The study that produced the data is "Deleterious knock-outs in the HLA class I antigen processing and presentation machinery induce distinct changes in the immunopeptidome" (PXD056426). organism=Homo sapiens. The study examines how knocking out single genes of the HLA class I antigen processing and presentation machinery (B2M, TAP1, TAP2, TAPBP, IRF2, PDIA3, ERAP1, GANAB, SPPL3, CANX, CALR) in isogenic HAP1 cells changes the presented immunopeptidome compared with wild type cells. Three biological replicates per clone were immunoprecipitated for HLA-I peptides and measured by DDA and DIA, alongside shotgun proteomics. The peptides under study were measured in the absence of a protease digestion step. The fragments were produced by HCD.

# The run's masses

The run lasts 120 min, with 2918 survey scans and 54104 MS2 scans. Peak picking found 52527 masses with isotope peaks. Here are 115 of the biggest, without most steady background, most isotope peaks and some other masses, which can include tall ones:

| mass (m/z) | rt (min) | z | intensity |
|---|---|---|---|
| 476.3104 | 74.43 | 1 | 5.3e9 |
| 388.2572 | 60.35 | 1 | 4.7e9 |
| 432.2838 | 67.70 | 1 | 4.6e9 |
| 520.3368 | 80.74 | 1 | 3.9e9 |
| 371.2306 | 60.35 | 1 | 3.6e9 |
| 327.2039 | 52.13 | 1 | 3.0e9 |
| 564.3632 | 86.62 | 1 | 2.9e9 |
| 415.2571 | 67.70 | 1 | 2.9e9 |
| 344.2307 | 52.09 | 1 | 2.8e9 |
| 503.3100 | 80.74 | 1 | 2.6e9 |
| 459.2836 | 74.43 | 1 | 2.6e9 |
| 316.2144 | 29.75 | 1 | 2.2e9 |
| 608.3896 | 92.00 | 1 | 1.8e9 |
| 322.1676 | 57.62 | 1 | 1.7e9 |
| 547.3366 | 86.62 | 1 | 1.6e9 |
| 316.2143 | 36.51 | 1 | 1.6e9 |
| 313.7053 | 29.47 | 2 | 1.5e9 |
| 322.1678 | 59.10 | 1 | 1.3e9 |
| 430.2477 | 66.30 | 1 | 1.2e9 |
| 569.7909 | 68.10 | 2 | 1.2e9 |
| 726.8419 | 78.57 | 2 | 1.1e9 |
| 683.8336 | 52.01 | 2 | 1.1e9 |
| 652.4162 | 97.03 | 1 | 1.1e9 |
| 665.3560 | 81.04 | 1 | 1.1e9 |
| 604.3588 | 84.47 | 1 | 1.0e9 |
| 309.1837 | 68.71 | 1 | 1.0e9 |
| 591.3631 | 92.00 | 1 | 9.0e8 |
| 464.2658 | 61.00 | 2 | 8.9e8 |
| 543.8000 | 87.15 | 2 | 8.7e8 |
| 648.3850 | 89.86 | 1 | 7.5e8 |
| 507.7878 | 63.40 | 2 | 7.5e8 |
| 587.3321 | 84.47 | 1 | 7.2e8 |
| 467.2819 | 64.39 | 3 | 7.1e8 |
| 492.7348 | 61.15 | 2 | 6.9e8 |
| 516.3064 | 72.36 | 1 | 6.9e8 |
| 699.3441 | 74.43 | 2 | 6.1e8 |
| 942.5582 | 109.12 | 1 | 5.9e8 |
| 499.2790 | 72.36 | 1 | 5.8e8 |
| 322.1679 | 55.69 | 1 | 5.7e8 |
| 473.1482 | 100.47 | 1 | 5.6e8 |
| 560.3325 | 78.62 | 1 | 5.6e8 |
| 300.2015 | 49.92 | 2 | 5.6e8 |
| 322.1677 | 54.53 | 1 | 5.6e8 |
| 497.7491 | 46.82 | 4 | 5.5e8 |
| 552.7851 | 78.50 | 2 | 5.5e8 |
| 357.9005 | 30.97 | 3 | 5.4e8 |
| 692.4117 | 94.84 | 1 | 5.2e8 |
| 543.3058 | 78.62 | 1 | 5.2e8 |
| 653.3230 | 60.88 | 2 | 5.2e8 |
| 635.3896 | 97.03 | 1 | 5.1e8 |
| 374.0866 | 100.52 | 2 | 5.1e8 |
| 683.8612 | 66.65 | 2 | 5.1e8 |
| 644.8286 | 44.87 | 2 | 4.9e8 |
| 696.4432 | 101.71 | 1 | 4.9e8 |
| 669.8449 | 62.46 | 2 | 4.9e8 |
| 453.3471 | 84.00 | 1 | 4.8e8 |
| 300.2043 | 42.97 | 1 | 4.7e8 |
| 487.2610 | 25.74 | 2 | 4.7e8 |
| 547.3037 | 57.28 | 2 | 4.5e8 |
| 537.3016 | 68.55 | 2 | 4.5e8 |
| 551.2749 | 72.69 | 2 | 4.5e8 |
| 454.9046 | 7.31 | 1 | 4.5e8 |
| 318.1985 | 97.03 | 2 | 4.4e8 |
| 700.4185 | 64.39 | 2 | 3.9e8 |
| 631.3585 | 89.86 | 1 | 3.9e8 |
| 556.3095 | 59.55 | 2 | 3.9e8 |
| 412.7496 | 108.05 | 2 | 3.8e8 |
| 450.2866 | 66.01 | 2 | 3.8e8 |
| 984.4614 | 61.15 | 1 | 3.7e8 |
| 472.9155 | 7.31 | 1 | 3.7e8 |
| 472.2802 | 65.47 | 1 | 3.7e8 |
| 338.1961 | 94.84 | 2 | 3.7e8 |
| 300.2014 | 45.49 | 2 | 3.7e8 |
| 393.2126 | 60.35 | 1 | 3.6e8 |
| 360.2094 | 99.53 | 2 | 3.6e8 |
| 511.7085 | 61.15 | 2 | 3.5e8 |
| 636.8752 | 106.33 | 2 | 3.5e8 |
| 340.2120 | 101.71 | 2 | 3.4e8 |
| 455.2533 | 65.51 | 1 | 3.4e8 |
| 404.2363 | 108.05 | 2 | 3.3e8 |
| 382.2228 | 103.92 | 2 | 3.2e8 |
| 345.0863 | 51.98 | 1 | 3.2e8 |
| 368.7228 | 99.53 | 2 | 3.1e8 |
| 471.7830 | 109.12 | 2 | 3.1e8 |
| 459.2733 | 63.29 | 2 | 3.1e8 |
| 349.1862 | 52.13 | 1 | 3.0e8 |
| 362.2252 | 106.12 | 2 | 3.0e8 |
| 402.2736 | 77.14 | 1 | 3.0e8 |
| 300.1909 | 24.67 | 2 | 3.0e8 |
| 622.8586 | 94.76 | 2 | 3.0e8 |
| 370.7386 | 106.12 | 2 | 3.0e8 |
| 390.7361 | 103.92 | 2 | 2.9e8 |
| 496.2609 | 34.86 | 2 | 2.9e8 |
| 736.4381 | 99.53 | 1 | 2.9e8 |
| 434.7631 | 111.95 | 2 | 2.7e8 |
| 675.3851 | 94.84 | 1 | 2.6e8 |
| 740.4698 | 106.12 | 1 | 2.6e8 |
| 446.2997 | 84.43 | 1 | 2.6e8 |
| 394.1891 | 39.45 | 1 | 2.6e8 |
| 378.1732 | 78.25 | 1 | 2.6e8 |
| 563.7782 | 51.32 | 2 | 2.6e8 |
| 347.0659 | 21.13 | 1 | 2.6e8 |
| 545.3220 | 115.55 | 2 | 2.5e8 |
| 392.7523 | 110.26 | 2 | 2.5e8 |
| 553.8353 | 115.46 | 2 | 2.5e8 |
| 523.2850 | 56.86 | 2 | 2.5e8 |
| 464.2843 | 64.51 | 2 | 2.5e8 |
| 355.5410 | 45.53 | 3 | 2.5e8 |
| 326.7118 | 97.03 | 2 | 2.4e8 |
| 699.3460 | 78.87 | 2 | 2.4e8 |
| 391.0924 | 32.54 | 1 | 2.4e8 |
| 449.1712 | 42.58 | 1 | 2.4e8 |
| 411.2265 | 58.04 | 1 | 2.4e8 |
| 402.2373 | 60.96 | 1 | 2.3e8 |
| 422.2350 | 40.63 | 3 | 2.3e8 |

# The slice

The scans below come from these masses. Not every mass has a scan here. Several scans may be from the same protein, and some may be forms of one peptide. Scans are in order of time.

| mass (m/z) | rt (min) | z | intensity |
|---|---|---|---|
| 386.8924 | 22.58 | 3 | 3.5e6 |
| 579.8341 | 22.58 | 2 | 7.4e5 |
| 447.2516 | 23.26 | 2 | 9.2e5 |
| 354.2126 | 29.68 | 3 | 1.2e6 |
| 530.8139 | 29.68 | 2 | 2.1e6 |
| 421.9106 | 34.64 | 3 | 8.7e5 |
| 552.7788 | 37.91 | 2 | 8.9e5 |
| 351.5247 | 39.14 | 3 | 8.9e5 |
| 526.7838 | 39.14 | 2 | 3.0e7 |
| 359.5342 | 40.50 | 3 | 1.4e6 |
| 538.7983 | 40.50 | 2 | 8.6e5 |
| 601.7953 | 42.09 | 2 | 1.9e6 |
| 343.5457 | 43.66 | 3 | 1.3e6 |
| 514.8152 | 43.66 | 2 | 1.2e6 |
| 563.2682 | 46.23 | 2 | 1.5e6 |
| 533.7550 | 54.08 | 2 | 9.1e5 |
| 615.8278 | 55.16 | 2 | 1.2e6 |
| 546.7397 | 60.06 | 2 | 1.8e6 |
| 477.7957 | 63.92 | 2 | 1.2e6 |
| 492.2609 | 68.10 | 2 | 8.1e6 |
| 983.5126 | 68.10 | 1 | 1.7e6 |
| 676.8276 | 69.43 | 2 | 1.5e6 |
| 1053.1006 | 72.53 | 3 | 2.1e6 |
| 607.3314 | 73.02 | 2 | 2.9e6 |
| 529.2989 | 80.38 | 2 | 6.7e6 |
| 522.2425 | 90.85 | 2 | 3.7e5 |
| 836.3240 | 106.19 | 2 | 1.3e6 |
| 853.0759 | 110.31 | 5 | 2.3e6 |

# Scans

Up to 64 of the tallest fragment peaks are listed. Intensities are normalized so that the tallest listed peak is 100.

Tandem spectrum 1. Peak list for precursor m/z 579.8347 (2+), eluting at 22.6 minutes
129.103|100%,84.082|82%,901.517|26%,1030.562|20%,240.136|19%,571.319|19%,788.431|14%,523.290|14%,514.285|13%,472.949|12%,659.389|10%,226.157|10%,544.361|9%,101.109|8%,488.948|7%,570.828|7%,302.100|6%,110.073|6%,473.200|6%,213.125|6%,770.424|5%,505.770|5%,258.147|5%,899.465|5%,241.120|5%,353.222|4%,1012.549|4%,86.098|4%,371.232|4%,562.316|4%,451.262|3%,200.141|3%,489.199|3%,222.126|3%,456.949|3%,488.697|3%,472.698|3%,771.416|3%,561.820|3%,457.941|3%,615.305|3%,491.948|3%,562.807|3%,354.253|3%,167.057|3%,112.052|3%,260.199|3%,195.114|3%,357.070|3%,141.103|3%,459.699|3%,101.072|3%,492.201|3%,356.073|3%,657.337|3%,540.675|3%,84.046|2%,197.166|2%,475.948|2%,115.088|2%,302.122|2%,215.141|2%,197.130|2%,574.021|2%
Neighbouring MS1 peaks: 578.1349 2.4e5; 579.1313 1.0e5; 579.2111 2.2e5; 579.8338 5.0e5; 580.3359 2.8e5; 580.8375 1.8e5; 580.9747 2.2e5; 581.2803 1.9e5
Fragment assignments: y_2 260.199, y_4 544.361, y_5 659.389, y_6 788.431, y_7 901.517, y_7²⁺ 451.262, y_8 1030.562, b_2 258.147, b_3 371.232, b_5 615.305, b_7 899.465, b_8²⁺ 514.285, y_6-H2O 770.424, y_8-H2O 1012.549, b_2-H2O 240.136, b_2-NH3 241.120, b_3-H2O 353.222, b_8-NH3²⁺ 505.770, a_1 101.109, p-H2O²⁺ 570.828, p-NH3²⁺ 571.319, Imm-E-H2O 84.046, Imm-K-NH3 84.082, Imm-L/I 86.098, Imm-Q 101.072, y_6-H2O isotope 771.416
ID: KEIEDRQKL
Estimated probability: 0.99
Source protein: Something about silencing protein 10 (UTP3, Q9NQZ2)

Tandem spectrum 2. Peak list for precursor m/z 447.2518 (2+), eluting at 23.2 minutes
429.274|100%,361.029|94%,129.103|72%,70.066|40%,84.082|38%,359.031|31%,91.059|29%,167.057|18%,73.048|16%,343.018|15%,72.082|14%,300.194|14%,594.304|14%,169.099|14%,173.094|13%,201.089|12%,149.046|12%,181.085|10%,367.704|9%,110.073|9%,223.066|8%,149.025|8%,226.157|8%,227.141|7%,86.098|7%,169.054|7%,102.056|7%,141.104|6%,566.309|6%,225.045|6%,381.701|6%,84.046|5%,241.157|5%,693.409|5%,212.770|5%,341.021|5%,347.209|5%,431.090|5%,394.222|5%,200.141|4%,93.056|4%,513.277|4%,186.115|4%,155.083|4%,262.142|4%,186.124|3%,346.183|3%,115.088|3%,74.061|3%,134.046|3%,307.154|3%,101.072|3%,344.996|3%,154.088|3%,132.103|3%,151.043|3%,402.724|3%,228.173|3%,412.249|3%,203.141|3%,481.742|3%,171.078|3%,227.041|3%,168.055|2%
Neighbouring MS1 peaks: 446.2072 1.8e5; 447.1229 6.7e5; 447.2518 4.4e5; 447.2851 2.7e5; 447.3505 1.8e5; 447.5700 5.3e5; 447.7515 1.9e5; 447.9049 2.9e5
Fragment assignments: y_1 132.103, y_2 203.141, y_3 300.194, y_7 693.409, y_7²⁺ 347.209, b_2 201.089, b_6 594.304, b_7²⁺ 346.183, b_8²⁺ 381.701, y_8-H2O²⁺ 402.724, a_2 173.094, a_6 566.309, Imm-P 70.066, Imm-E-H2O 84.046, Imm-K-NH3 84.082, Imm-L/I 86.098, Imm-E 102.056, Imm-H 110.073
ID: AEAKGHPAL
Estimated probability: 0.98
Source protein: Intraflagellar transport protein 172 homolog (IFT172, Q9UG01)

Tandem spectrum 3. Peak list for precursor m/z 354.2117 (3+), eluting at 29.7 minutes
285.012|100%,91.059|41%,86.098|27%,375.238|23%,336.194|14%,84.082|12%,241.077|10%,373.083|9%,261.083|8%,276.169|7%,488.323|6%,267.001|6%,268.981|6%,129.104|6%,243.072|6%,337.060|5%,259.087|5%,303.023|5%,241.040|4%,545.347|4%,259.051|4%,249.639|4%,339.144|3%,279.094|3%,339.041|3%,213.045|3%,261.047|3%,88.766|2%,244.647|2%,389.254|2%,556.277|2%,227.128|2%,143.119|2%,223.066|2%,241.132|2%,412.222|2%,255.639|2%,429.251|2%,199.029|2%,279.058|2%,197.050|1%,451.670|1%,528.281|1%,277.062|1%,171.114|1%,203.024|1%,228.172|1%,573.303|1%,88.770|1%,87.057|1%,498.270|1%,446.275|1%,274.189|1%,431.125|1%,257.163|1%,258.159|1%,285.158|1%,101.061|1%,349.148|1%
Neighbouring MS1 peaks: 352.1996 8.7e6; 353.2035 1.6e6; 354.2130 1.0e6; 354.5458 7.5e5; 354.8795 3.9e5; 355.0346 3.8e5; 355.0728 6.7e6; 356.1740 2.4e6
Fragment assignments: y_2 274.189, y_3 375.238, y_4 488.323, y_5 545.347, b_2 228.172, b_4 429.251, b_6 573.303, y_2-NH3 257.163, b_4-NH3 412.222, b_5-H2O 498.270, b_5-H2O²⁺ 249.639, b_6-NH3 556.277, Imm-K-NH3 84.082, Imm-L/I 86.098, Imm-N 87.057
ID: KVSNSGITRV
Estimated probability: 0.99
Source protein: T-complex protein 1 subunit delta (CCT4, P50991)

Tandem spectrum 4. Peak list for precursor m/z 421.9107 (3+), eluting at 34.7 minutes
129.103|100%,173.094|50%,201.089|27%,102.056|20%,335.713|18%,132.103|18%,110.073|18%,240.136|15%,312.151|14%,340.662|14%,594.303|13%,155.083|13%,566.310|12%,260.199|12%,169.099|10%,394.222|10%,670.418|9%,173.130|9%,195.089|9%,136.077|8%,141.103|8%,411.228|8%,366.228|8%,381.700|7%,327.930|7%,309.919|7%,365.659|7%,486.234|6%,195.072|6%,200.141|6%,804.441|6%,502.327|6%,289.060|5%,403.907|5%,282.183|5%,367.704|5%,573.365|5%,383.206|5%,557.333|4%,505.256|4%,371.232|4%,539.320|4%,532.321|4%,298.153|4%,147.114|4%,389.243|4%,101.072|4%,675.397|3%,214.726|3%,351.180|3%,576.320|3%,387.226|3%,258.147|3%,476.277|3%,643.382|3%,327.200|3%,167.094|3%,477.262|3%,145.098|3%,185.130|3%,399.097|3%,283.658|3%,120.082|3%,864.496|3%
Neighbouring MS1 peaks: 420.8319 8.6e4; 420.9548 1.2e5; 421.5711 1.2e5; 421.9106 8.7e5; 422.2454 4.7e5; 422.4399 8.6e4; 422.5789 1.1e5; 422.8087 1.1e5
Compared with scan 2, this peptide measures about 370.22 Da heavier. Shared peaks include that scan's b_2, b_6, b_8²⁺ and y_1. Moved by the same mass, divided by the ion's charge: scan 2's y_2 to 573.365 (y_5 here), y_3 to 670.418 (y_6 here), y_7²⁺ to 532.321 (y_10²⁺ here).
Fragment assignments: y_1 132.103, y_2 260.199, y_3 389.243, y_4 502.327, y_5 573.365, y_6 670.418, y_6²⁺ 335.713, y_8 864.496, y_10²⁺ 532.321, b_2 201.089, b_6 594.303, b_8²⁺ 381.700, y_3-H2O 371.232, y_6-NH3²⁺ 327.200, a_2 173.094, a_6 566.310, internal PAL 282.183, internal AKGH 394.222, internal PALE 411.228, internal PALEK 539.320, Imm-E 102.056, Imm-H 110.073
ID: AEAKGHPALEKL
Estimated probability: 0.99
Source protein: Intraflagellar transport protein 172 homolog (IFT172, Q9UG01)

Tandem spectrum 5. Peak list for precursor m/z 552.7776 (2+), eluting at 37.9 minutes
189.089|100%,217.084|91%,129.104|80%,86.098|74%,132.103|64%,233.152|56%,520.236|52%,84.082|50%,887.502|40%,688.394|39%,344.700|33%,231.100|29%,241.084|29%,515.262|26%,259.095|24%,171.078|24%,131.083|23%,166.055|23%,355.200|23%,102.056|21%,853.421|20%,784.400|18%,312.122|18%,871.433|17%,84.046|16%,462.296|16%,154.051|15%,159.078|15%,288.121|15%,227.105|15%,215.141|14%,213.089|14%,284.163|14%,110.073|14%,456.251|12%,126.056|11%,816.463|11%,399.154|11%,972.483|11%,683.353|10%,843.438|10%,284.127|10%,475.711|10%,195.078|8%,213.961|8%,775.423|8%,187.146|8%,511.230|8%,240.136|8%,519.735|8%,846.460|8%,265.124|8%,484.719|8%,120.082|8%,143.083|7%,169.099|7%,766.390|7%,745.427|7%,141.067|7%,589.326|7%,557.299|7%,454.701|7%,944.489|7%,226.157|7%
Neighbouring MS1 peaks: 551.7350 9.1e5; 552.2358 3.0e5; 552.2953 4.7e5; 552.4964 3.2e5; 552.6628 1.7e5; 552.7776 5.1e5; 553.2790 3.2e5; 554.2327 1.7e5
Fragment assignments: y_1 132.103, y_2 233.152, y_4 462.296, y_6 688.394, y_6²⁺ 344.700, y_7 775.423, y_8 846.460, b_2 259.095, y_2-H2O 215.141, b_2-H2O 241.084, b_3-H2O 312.122, b_4-H2O 399.154, a_1 102.056, a_2 231.100, internal PEK 355.200, internal PEKT 456.251, internal PEKTT 557.299, Imm-E-H2O 84.046, Imm-K-NH3 84.082, Imm-L/I 86.098
ID: EEASPEKTTL
Estimated probability: 0.90
Source protein: Centrosome-associated protein 350 (CEP350, Q5VT06)
Probable co-eluting peptide: SEAARPATSTL, charge 2, m/z 552.30; its peaks: b_2 217.084, b_3 288.121, b_5 515.262, y_6 589.326, b_7 683.353, y_7 745.427, b_8 784.400, y_8 816.463, b_9 871.433, y_9 887.502, b_10 972.483

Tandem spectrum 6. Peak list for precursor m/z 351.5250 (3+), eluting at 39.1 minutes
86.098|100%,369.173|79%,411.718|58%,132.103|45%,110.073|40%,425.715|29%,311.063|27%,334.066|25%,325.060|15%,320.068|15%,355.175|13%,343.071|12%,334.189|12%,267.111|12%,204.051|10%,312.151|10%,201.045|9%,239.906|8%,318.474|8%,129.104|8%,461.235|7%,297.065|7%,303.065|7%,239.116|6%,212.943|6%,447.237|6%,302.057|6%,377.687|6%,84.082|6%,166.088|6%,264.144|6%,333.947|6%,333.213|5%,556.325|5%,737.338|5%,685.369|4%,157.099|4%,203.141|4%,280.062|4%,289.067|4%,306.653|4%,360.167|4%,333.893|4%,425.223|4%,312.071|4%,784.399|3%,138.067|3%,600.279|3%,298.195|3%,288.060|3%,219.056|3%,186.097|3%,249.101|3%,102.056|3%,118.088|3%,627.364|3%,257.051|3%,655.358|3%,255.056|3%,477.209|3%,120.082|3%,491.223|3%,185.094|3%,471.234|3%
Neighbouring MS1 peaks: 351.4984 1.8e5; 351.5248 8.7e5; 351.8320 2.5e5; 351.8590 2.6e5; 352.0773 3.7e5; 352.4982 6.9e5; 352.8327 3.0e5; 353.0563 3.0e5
Fragment assignments: y_1 132.103, y_2 203.141, b_2 267.111, b_5²⁺ 312.151, b_6 737.338, b_6²⁺ 369.173, b_7²⁺ 425.715, b_8²⁺ 461.235, b_2-H2O 249.101, b_6-H2O²⁺ 360.167, a_2 239.116, internal AERN 471.234, Imm-L/I 86.098, Imm-E 102.056, Imm-H 110.073
ID: HEAERNIAL
Estimated probability: 0.99
Source protein: E3 SUMO-protein ligase RanBP2 (RANBP2, P49792) (or a close relative)

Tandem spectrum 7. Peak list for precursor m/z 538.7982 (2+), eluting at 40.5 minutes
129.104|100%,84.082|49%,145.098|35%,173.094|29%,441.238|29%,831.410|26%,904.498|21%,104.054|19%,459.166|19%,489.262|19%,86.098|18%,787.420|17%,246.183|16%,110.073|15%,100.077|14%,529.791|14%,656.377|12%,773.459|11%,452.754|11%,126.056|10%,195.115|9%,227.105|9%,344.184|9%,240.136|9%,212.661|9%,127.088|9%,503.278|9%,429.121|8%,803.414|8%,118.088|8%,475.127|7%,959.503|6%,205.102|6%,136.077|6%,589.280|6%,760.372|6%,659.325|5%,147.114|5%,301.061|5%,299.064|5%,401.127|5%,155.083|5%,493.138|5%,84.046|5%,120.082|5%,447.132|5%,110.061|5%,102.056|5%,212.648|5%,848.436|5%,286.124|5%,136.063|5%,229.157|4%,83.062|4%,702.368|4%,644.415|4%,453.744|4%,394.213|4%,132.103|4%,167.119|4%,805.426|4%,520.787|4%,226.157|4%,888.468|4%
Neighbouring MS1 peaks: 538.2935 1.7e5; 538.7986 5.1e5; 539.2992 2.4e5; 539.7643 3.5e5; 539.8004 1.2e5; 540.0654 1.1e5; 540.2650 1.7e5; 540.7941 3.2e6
Fragment assignments: y_1 118.088, y_2 246.183, y_5 644.415, y_6 773.459, y_7 904.498, y_7²⁺ 452.754, y_8²⁺ 503.278, b_2 173.094, b_5 589.280, b_6 702.368, b_7 831.410, b_8 959.503, y_1-H2O 100.077, y_2-NH3 229.157, b_2-H2O 155.083, b_3-H2O 286.124, a_2 145.098, a_7 803.414, p-H2O²⁺ 529.791, Imm-E-H2O 84.046, Imm-K-NH3 84.082, Imm-L/I 86.098, Imm-E 102.056, Imm-M 104.054
ID: ATMERLEKV
Estimated probability: 0.99
Source protein: Alpha-catulin (CTNNAL1, Q9UBT7)

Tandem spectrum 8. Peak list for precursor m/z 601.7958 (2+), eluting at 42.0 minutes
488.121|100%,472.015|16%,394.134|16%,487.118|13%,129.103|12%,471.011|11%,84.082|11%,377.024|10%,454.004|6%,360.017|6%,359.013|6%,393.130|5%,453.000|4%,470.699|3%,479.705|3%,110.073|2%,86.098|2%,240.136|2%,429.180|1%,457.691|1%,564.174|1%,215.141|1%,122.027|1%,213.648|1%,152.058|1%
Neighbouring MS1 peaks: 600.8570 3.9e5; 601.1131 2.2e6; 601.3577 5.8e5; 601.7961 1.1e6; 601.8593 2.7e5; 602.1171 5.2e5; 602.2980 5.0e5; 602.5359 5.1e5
Fragment assignments: b_7²⁺ 429.180, b_8²⁺ 479.705, b_2-H2O 240.136, b_8-H2O²⁺ 470.699, Imm-K-NH3 84.082, Imm-L/I 86.098, Imm-H 110.073
ID: KEADEM[Oxidation]HTLL
Estimated probability: 0.60
Source protein: Kinectin (KTN1, Q86UP2), if the peptide is right

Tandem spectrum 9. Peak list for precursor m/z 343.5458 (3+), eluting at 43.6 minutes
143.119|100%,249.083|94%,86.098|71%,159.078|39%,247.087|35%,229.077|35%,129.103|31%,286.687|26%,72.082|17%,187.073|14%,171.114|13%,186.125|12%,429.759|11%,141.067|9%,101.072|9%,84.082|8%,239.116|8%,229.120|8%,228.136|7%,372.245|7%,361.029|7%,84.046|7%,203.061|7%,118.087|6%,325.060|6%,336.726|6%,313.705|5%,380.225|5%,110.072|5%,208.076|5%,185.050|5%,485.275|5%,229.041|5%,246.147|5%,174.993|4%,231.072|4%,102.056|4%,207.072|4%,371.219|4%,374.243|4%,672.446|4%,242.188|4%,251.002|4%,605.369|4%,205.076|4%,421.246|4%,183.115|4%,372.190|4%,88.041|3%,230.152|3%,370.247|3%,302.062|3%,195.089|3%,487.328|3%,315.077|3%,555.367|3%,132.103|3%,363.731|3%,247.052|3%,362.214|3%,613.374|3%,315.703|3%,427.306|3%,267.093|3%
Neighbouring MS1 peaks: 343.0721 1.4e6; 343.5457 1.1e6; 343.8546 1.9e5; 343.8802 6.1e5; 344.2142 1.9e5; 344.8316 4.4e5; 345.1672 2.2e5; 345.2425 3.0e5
Fragment assignments: y_1 118.087, y_2 246.147, y_3 374.243, y_4 487.328, y_6 672.446, y_6²⁺ 336.726, y_7²⁺ 372.245, y_8²⁺ 429.759, b_2 171.114, y_2-H2O 228.136, y_2-NH3 229.120, y_7-NH3²⁺ 363.731, y_8-NH3²⁺ 421.246, a_2 143.119, internal IKQ 370.247, internal DAGK 372.190, internal GKIK 427.306, Imm-V 72.082, Imm-Q-NH3 84.046, Imm-K-NH3 84.082, Imm-L/I 86.098, Imm-D 88.041, Imm-Q 101.072
ID: GLDAGKIKQV
Estimated probability: 0.99
Source protein: TGF-beta-activated kinase 1 and MAP3K7-binding protein 1 (TAB1, Q15750)

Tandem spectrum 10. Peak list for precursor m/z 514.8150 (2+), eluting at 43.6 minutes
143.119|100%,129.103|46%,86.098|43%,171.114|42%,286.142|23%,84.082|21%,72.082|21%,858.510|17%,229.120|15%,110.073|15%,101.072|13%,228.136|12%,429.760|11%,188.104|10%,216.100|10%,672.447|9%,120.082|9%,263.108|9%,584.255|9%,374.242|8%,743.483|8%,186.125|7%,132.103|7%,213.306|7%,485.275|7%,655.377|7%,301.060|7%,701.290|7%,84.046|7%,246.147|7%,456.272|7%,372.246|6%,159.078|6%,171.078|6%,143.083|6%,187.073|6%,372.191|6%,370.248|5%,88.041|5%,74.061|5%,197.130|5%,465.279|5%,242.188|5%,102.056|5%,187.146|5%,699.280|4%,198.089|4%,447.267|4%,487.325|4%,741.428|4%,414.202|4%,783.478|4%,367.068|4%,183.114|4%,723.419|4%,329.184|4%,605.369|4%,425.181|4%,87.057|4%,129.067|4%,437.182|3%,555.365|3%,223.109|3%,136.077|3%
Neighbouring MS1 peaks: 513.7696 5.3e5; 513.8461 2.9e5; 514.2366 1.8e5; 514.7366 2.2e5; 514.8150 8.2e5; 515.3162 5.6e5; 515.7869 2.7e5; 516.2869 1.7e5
The same neutral mass as scan 9, at another charge and at about the same time. Shared peaks include scan 9's b_2, y_2, y_3, y_4, y_6, y_7²⁺ and y_8²⁺.
Fragment assignments: y_2 246.147, y_3 374.242, y_4 487.325, y_6 672.447, y_7 743.483, y_7²⁺ 372.246, y_8 858.510, y_8²⁺ 429.760, b_2 171.114, b_3 286.142, b_5 414.202, b_7 655.377, b_8 783.478, b_9²⁺ 456.272, y_2-H2O 228.136, y_2-NH3 229.120, b_9-H2O²⁺ 447.267, a_2 143.119, internal AG 129.067, internal DA-CO 159.078, internal GK 186.125, internal DA 187.073, internal KI 242.188, internal IKQ 370.248, internal DAGK 372.191, Imm-V 72.082, Imm-Q-NH3 84.046, Imm-K-NH3 84.082, Imm-L/I 86.098, Imm-D 88.041, Imm-Q 101.072
ID: GLDAGKIKQV
Estimated probability: 0.99
Source protein: TGF-beta-activated kinase 1 and MAP3K7-binding protein 1 (TAB1, Q15750)

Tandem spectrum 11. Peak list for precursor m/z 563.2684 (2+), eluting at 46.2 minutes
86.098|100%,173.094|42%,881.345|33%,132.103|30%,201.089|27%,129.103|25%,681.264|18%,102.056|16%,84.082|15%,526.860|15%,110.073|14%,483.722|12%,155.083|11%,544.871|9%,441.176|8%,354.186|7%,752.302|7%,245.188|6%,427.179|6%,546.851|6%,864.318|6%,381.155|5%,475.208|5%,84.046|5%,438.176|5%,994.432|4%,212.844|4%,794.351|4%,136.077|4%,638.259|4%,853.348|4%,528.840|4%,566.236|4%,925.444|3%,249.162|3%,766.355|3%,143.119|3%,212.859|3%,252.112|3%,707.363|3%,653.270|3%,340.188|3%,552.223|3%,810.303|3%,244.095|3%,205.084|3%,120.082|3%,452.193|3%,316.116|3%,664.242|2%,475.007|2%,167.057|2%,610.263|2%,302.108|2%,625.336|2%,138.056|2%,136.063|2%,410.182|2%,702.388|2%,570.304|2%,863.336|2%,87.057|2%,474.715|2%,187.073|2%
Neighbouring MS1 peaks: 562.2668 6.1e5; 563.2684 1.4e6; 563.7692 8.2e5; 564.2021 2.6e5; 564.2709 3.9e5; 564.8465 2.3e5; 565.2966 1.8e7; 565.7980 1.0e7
Fragment assignments: y_1 132.103, y_2 245.188, y_5 625.336, y_8 925.444, b_2 201.089, b_3 316.116, b_6 638.259, b_7 752.302, b_8 881.345, b_8²⁺ 441.176, b_9 994.432, b_8-H2O 863.336, b_8-NH3 864.318, a_2 173.094, a_6 610.263, a_8 853.348, internal NE 244.095, internal HN 252.112, internal HNE 381.155, internal DNAH 438.176, internal AHNE 452.193, Imm-E-H2O 84.046, Imm-L/I 86.098, Imm-N 87.057, Imm-E 102.056, Imm-H 110.073
ID: AEDNAHNEIL
Estimated probability: 0.99
Source protein: Tumor necrosis factor receptor superfamily member 10A (TNFRSF10A, O00220)

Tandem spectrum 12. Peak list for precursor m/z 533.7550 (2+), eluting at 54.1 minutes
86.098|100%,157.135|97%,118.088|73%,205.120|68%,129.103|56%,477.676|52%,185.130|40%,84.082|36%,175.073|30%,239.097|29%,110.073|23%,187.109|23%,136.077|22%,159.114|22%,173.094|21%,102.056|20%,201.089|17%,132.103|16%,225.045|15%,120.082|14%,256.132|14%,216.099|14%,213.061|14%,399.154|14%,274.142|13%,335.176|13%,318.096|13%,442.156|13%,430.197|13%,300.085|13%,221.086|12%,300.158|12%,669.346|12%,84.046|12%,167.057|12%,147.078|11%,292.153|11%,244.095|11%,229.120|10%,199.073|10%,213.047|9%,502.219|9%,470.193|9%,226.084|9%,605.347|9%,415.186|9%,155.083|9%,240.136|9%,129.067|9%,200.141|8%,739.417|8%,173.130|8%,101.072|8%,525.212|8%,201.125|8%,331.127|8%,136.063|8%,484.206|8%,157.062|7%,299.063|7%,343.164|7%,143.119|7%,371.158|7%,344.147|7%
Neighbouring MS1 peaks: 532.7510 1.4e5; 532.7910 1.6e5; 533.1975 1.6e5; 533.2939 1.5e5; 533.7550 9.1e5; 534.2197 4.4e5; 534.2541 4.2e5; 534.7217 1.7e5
Fragment assignments: y_1 118.088, y_2 205.120, y_3 292.153, b_2 185.130, b_3 300.158, b_4 415.186, b_5 502.219, y_2-H2O 187.109, y_3-H2O 274.142, b_5-H2O 484.206, a_2 157.135, internal DDS-H2O 300.085, internal DDS 318.096, internal LDD 344.147, Imm-L/I 86.098
ID: ALDDSVSSSSV
Estimated probability: 0.99
Source protein: E3 SUMO-protein ligase RanBP2 (RANBP2, P49792) (or a close relative)

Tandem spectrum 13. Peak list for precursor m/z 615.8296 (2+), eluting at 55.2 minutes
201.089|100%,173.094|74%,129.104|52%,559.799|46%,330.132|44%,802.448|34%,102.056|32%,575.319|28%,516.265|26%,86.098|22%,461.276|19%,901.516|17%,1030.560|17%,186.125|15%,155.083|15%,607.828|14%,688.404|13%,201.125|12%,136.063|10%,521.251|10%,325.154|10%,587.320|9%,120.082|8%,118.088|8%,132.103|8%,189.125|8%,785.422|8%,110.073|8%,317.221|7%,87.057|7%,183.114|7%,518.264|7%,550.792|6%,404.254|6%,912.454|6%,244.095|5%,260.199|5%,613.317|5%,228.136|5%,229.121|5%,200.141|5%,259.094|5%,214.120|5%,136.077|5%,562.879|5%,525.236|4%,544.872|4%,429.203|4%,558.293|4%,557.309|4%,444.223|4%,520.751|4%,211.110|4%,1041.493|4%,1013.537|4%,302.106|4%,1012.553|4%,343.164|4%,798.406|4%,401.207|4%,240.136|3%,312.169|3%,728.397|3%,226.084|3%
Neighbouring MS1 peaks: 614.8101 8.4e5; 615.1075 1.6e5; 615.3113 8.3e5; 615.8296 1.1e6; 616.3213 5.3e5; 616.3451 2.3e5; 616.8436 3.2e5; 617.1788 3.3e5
Fragment assignments: y_1 132.103, y_2 260.199, y_3 317.221, y_4 404.254, y_5 461.276, y_6 575.319, y_7 688.404, y_8 802.448, y_9 901.516, y_10 1030.560, b_2 201.089, b_3 330.132, b_4 429.203, y_6-H2O 557.309, y_6-NH3 558.293, y_8-NH3 785.422, y_10-H2O 1012.553, y_10-NH3 1013.537, b_5-H2O 525.236, a_2 173.094, a_4 401.207, internal GK 186.125, internal NL-CO 200.141, internal EV-CO 201.125, internal EV-H2O 211.110, internal VN 214.120, internal NL 228.136, internal EV 229.121, internal EE 259.094, internal EVN-H2O 325.154, internal EVN 343.164, Imm-L/I 86.098, Imm-N 87.057, Imm-E 102.056
ID: AEEVNLNGSGKL
Estimated probability: 0.99
Source protein: T-complex protein 1 subunit delta (CCT4, P50991)

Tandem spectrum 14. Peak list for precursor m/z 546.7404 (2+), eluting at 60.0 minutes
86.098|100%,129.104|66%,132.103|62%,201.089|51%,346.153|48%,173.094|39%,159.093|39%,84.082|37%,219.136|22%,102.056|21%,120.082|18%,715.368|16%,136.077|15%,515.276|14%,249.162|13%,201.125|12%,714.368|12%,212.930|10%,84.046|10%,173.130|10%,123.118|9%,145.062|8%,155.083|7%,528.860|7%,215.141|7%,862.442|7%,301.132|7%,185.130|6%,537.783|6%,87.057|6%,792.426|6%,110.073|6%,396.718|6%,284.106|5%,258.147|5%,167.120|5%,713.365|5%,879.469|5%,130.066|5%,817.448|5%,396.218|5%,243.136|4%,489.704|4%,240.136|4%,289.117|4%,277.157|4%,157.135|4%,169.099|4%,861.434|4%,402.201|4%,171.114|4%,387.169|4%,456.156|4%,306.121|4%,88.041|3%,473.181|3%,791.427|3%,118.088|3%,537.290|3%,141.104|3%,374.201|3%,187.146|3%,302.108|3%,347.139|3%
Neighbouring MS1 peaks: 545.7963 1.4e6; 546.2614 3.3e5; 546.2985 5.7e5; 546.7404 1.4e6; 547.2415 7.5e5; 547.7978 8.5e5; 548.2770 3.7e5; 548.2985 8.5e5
Fragment assignments: y_1 132.103, y_2 219.136, b_2 201.089, b_3 387.169, y_2-H2O 201.125, y_3-H2O 258.147, y_5-H2O 402.201, a_2 173.094, internal GS 145.062, internal GSGS 289.117, internal WN 301.132, internal WNGD 473.181, Imm-E-H2O 84.046, Imm-L/I 86.098, Imm-N 87.057, Imm-D 88.041, Imm-E 102.056, Imm-W 159.093
ID: AEWNGDGSGSL
Estimated probability: 0.90
Source protein: Kinesin light chain 2 (KLC2, Q9H0B6)

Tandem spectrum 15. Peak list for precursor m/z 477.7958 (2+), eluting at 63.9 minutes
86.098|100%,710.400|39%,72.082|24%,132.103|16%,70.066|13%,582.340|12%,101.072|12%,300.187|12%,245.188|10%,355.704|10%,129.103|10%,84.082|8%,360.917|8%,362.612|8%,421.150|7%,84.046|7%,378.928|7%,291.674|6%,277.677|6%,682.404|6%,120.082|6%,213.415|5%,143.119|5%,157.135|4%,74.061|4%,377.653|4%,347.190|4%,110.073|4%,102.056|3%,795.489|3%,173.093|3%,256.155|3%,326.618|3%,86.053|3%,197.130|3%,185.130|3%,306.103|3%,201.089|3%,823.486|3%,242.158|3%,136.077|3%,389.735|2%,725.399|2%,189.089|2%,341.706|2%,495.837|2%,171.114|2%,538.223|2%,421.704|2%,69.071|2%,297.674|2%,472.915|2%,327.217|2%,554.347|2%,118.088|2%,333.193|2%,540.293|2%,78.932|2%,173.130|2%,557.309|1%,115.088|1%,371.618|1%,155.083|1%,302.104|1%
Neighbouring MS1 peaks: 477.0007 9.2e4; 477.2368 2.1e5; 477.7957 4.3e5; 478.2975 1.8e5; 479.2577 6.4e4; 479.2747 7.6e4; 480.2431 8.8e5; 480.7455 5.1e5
Fragment assignments: y_1 132.103, y_2 245.188, b_2 171.114, b_3 327.217, b_5²⁺ 256.155, b_6 582.340, b_6²⁺ 291.674, b_7 710.400, b_7²⁺ 355.704, b_8 823.486, b_7-NH3²⁺ 347.190, a_2 143.119, a_6 554.347, a_7 682.404, a_8 795.489, Imm-P 70.066, Imm-V 72.082, Imm-Q-NH3 84.046, Imm-L/I 86.098, Imm-Q 101.072
ID: AVRSPAQIL
Estimated probability: 0.85
Source protein: Kappa-casein (CSN3, P02668, Bos taurus), a common contaminant

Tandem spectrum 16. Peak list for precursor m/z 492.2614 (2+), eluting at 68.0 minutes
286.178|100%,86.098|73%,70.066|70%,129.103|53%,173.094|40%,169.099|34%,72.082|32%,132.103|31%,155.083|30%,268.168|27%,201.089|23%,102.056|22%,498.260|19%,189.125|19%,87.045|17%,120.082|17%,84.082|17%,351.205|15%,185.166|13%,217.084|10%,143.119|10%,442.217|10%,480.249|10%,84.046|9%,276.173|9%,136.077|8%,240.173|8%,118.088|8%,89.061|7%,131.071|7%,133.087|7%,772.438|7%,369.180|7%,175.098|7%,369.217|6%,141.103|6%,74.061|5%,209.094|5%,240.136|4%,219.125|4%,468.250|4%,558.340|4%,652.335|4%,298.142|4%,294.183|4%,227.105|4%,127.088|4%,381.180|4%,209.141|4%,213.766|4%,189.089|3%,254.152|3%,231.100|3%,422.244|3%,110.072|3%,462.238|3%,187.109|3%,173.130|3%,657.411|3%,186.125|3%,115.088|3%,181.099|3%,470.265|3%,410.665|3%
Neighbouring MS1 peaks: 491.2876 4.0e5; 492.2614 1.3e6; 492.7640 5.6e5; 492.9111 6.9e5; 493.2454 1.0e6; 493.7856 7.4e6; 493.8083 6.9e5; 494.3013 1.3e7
Fragment assignments: y_1 132.103, y_2 189.125, y_3 286.178, b_2 201.089, b_3 298.142, b_4 369.180, b_5 468.250, y_3-H2O 268.168, y_5-H2O 498.260, a_2 173.094, internal PG-CO 127.088, internal PA-CO 141.103, internal PG 155.083, internal PA 169.099, internal EP-H2O 209.094, internal EP 227.105, internal TE 231.100, internal PAVT 369.217, Imm-P 70.066, Imm-V 72.082, Imm-T 74.061, Imm-E-H2O 84.046, Imm-L/I 86.098, Imm-E 102.056
ID: AEPAVTEPGL
Estimated probability: 0.99
Source protein: DNA methyltransferase 1-associated protein 1 (DMAP1, Q9NPF5)

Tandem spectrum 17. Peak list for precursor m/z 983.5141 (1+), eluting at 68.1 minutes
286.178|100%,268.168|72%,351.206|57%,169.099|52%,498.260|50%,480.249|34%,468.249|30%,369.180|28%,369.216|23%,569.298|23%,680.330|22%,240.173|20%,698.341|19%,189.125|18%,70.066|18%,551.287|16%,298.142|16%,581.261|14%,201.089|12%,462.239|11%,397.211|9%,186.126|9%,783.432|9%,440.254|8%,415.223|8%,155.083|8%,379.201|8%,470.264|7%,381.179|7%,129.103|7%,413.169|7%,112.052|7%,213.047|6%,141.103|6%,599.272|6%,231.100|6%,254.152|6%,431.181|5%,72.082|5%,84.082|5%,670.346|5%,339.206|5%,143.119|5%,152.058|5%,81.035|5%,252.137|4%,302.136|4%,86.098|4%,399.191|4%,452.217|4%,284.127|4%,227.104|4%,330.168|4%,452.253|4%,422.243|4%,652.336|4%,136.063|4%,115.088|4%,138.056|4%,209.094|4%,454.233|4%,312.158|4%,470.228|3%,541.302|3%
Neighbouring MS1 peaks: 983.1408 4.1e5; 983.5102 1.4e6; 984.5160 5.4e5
The same neutral mass as scan 16, at another charge and at about the same time. Recurring here: that scan's b_2, b_3, b_4, b_5, y_2 and y_3.
Fragment assignments: y_2 189.125, y_3 286.178, y_4 415.223, y_8 783.432, b_2 201.089, b_3 298.142, b_4 369.180, b_5 468.249, b_6 569.298, b_7 698.341, y_3-H2O 268.168, y_4-H2O 397.211, y_5-H2O 498.260, b_6-H2O 551.287, b_7-H2O 680.330, a_5 440.254, a_6 541.302, a_7 670.346, internal PA-CO 141.103, internal PG 155.083, internal PA 169.099, internal EP-H2O 209.094, internal EP 227.104, internal TE 231.100, internal EPG 284.127, internal VTE-H2O 312.158, internal VTE 330.168, internal PAVT 369.216, Imm-P 70.066, Imm-V 72.082, Imm-L/I 86.098
ID: AEPAVTEPGL
Estimated probability: 0.99
Source protein: DNA methyltransferase 1-associated protein 1 (DMAP1, Q9NPF5)

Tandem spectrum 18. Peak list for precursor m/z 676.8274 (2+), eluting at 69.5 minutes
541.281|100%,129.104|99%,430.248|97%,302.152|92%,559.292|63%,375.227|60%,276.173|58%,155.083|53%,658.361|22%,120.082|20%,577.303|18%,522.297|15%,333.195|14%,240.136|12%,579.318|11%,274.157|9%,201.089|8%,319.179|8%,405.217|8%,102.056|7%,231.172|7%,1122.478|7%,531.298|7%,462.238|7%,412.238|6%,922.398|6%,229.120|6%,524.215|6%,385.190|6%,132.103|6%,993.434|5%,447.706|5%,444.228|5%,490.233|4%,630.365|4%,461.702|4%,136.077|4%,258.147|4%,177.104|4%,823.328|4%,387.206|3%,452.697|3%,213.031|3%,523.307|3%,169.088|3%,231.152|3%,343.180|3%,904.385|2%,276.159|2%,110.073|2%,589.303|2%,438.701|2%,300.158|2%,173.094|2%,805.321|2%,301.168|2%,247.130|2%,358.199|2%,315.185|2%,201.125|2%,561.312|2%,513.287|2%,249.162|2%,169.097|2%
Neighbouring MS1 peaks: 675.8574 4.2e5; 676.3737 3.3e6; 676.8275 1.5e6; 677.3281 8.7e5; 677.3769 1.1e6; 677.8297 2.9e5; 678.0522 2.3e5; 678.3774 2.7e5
Fragment assignments: y_1 132.103, y_2 231.172, b_2 201.089, b_5 524.215, b_8 823.328, b_9 922.398, b_9²⁺ 461.702, b_10 993.434, b_11 1122.478, b_8-H2O 805.321, b_9-H2O 904.385, b_9-H2O²⁺ 452.697, a_2 173.094, Imm-E 102.056, Imm-H 110.073
ID: AEAHDPDSVAEVL
Estimated probability: 0.99
Source protein: Intraflagellar transport protein 172 homolog (IFT172, Q9UG01)

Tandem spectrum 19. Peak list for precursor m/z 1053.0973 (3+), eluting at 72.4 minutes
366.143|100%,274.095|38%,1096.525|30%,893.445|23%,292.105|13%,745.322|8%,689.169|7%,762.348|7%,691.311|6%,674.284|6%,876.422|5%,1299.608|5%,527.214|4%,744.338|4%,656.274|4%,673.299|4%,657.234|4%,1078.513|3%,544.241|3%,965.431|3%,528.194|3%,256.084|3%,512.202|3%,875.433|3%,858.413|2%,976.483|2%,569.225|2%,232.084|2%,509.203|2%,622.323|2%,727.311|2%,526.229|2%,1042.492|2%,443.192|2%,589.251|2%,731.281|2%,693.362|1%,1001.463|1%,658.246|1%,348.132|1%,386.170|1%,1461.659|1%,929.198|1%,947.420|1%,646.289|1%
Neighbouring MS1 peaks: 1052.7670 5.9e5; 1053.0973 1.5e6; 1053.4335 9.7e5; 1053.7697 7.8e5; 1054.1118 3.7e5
Fragment assignments: nothing assigned
ID: no reliable match

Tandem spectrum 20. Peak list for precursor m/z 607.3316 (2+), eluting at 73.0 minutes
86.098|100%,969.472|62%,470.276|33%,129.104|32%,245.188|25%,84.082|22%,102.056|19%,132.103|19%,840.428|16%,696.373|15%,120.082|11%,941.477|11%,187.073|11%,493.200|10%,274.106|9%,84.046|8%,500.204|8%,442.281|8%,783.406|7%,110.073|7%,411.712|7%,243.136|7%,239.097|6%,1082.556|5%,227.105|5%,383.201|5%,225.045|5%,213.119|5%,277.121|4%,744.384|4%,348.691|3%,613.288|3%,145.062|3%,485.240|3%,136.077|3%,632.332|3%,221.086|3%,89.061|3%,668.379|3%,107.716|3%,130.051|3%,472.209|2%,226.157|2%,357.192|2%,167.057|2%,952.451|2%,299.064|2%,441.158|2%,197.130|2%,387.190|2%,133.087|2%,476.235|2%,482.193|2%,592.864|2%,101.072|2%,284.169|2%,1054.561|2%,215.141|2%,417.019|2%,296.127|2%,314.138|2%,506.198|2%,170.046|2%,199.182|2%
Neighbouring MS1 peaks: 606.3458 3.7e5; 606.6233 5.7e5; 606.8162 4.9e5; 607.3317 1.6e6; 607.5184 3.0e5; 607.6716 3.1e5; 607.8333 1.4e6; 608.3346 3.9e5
Fragment assignments: y_1 132.103, y_2 245.188, y_7 744.384, b_3 357.192, b_4 470.276, b_5²⁺ 284.169, b_6 696.373, b_6²⁺ 348.691, b_7 783.406, b_8 840.428, b_9 969.472, b_9²⁺ 485.240, b_10 1082.556, b_7-H2O²⁺ 383.201, b_8-H2O²⁺ 411.712, b_9-NH3 952.451, b_9-H2O²⁺ 476.235, a_4 442.281, a_6 668.379, a_9 941.477, a_10 1054.561, internal SG 145.062, internal GE 187.073, internal EL-CO 215.141, internal PE 227.105, internal EL 243.136, internal ESG 274.106, internal PES-H2O 296.127, internal PES 314.138, internal SGEL 387.190, internal PESGE 500.204, internal PESGEL 613.288, Imm-E-H2O 84.046, Imm-L/I 86.098, Imm-E 102.056
ID: REALPESGELL
Estimated probability: 0.99
Source protein: Aftiphilin (AFTPH, Q6ULP2)

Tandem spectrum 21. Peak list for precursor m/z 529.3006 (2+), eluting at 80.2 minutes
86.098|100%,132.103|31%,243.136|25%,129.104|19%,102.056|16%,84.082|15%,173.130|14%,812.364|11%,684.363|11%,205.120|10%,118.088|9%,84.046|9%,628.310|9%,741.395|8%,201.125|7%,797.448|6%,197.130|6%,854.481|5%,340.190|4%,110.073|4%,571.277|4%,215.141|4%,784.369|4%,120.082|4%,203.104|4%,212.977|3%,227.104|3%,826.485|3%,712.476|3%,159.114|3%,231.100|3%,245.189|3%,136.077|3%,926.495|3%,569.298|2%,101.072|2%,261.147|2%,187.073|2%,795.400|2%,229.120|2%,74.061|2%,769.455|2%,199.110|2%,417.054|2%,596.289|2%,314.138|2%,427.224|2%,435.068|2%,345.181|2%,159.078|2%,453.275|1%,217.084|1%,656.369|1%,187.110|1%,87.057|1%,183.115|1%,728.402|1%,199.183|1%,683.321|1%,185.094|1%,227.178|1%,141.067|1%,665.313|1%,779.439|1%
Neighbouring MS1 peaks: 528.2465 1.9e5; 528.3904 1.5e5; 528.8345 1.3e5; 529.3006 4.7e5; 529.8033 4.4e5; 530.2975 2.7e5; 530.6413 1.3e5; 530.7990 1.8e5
Fragment assignments: y_1 132.103, y_2 261.147, b_3 345.181, b_5 571.277, b_6 684.363, b_7 797.448, b_8 926.495, y_2-H2O 243.136, b_7-H2O 779.439, a_6 656.369, a_7 769.455, internal SP 185.094, internal PE-CO 199.110, internal LL-CO 199.183, internal ES 217.084, internal PE 227.104, internal LL 227.178, internal ESP 314.138, internal PEL 340.190, internal SPEL 427.224, internal PELL 453.275, Imm-E-H2O 84.046, Imm-K-NH3 84.082, Imm-L/I 86.098, Imm-E 102.056
ID: KESPELLEL
Estimated probability: 0.99
Source protein: Something about silencing protein 10 (UTP3, Q9NQZ2)

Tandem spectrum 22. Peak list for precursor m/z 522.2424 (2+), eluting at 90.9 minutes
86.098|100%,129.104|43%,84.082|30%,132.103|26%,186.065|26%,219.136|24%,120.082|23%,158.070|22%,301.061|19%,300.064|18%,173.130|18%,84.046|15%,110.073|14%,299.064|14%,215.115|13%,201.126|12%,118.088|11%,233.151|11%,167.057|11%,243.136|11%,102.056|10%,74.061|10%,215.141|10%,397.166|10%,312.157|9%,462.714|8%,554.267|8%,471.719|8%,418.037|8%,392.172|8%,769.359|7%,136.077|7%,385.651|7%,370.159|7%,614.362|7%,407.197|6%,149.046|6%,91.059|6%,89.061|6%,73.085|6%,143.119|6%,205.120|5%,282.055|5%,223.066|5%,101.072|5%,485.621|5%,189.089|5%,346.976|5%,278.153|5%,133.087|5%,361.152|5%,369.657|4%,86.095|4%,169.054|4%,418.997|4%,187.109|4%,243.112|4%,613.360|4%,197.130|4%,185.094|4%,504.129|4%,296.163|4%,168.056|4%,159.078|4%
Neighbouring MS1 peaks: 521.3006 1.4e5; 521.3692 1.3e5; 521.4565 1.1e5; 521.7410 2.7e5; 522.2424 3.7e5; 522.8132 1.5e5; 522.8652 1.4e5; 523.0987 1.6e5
Fragment assignments: nothing assigned
ID: no confident match

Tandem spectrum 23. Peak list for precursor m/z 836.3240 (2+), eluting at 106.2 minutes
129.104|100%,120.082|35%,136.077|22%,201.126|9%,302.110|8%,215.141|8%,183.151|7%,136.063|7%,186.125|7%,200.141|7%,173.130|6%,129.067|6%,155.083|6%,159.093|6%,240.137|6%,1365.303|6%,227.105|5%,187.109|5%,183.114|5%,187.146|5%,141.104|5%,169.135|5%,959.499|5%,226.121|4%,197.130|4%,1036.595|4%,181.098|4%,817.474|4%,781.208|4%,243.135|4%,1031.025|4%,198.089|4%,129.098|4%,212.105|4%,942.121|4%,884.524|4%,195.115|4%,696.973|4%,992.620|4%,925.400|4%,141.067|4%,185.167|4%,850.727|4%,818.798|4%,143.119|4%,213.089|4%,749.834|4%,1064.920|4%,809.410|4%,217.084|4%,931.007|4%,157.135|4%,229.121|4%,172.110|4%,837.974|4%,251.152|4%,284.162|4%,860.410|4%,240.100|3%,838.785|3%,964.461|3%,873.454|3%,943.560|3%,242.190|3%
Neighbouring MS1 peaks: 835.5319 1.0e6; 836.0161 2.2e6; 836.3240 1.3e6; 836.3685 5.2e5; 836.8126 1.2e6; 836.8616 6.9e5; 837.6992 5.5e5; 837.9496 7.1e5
Fragment assignments: nothing assigned
ID: no peptide assigned

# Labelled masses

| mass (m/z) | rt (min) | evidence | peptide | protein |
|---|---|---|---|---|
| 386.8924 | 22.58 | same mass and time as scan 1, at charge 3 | KEIEDRQKL | UTP3 |
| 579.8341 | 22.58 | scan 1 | KEIEDRQKL | UTP3 |
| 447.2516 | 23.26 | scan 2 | AEAKGHPAL | IFT172 |
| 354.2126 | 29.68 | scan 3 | KVSNSGITRV | CCT4 |
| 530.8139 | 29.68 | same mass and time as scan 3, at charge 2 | KVSNSGITRV | CCT4 |
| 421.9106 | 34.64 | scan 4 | AEAKGHPALEKL | IFT172 |
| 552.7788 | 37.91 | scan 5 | EEASPEKTTL | CEP350 |
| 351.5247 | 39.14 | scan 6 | HEAERNIAL | RANBP2 (or a close relative) |
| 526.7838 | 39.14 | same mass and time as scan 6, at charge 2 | HEAERNIAL | RANBP2 (or a close relative) |
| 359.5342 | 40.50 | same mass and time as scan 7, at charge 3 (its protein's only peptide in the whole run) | ATMERLEKV | CTNNAL1 (rests on one peptide) |
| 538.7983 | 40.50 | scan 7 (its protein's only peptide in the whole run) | ATMERLEKV | CTNNAL1 (rests on one peptide) |
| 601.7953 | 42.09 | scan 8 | KEADEM[Oxidation]HTLL (uncertain) | KTN1, if the peptide is right |
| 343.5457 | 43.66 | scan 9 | GLDAGKIKQV | TAB1 |
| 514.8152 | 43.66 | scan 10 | GLDAGKIKQV | TAB1 |
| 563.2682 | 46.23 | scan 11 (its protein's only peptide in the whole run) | AEDNAHNEIL | TNFRSF10A (rests on one peptide) |
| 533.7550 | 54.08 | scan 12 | ALDDSVSSSSV | RANBP2 (or a close relative) |
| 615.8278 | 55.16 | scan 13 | AEEVNLNGSGKL | CCT4 |
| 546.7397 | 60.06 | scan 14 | AEWNGDGSGSL | KLC2 |
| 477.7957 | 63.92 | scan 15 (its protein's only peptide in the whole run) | AVRSPAQIL | CSN3 of Bos taurus, a contaminant (rests on one peptide) |
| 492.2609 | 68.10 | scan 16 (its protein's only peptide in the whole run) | AEPAVTEPGL | DMAP1 (rests on one peptide) |
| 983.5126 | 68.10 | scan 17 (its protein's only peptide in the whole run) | AEPAVTEPGL | DMAP1 (rests on one peptide) |
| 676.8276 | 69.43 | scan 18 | AEAHDPDSVAEVL | IFT172 |
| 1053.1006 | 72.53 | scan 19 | unlabelled | - |
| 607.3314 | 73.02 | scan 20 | REALPESGELL | AFTPH |
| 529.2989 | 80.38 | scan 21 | KESPELLEL | UTP3 |
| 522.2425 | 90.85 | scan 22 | unlabelled | - |
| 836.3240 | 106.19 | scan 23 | unlabelled | - |
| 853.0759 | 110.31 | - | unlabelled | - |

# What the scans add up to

- Scans 1 and 21: 2 peptides of Something about silencing protein 10 (UTP3, Q9NQZ2). These scans cover residues 221-229 and 380-388 of its 479 residues.
- Scans 2, 4 and 18: 3 peptides of Intraflagellar transport protein 172 homolog (IFT172, Q9UG01). These scans cover residues 728-739 and 1191-1203 of its 1749 residues.
- Scans 3 and 13: 2 peptides of T-complex protein 1 subunit delta (CCT4, P50991). These scans cover residues 232-241 and 362-373 of its 539 residues.
- Scans 6 and 12: 2 peptides of E3 SUMO-protein ligase RanBP2 (RANBP2, P49792). These scans cover residues 189-197 and 2233-2243 of its 3224 residues. Each could also come from a close relative.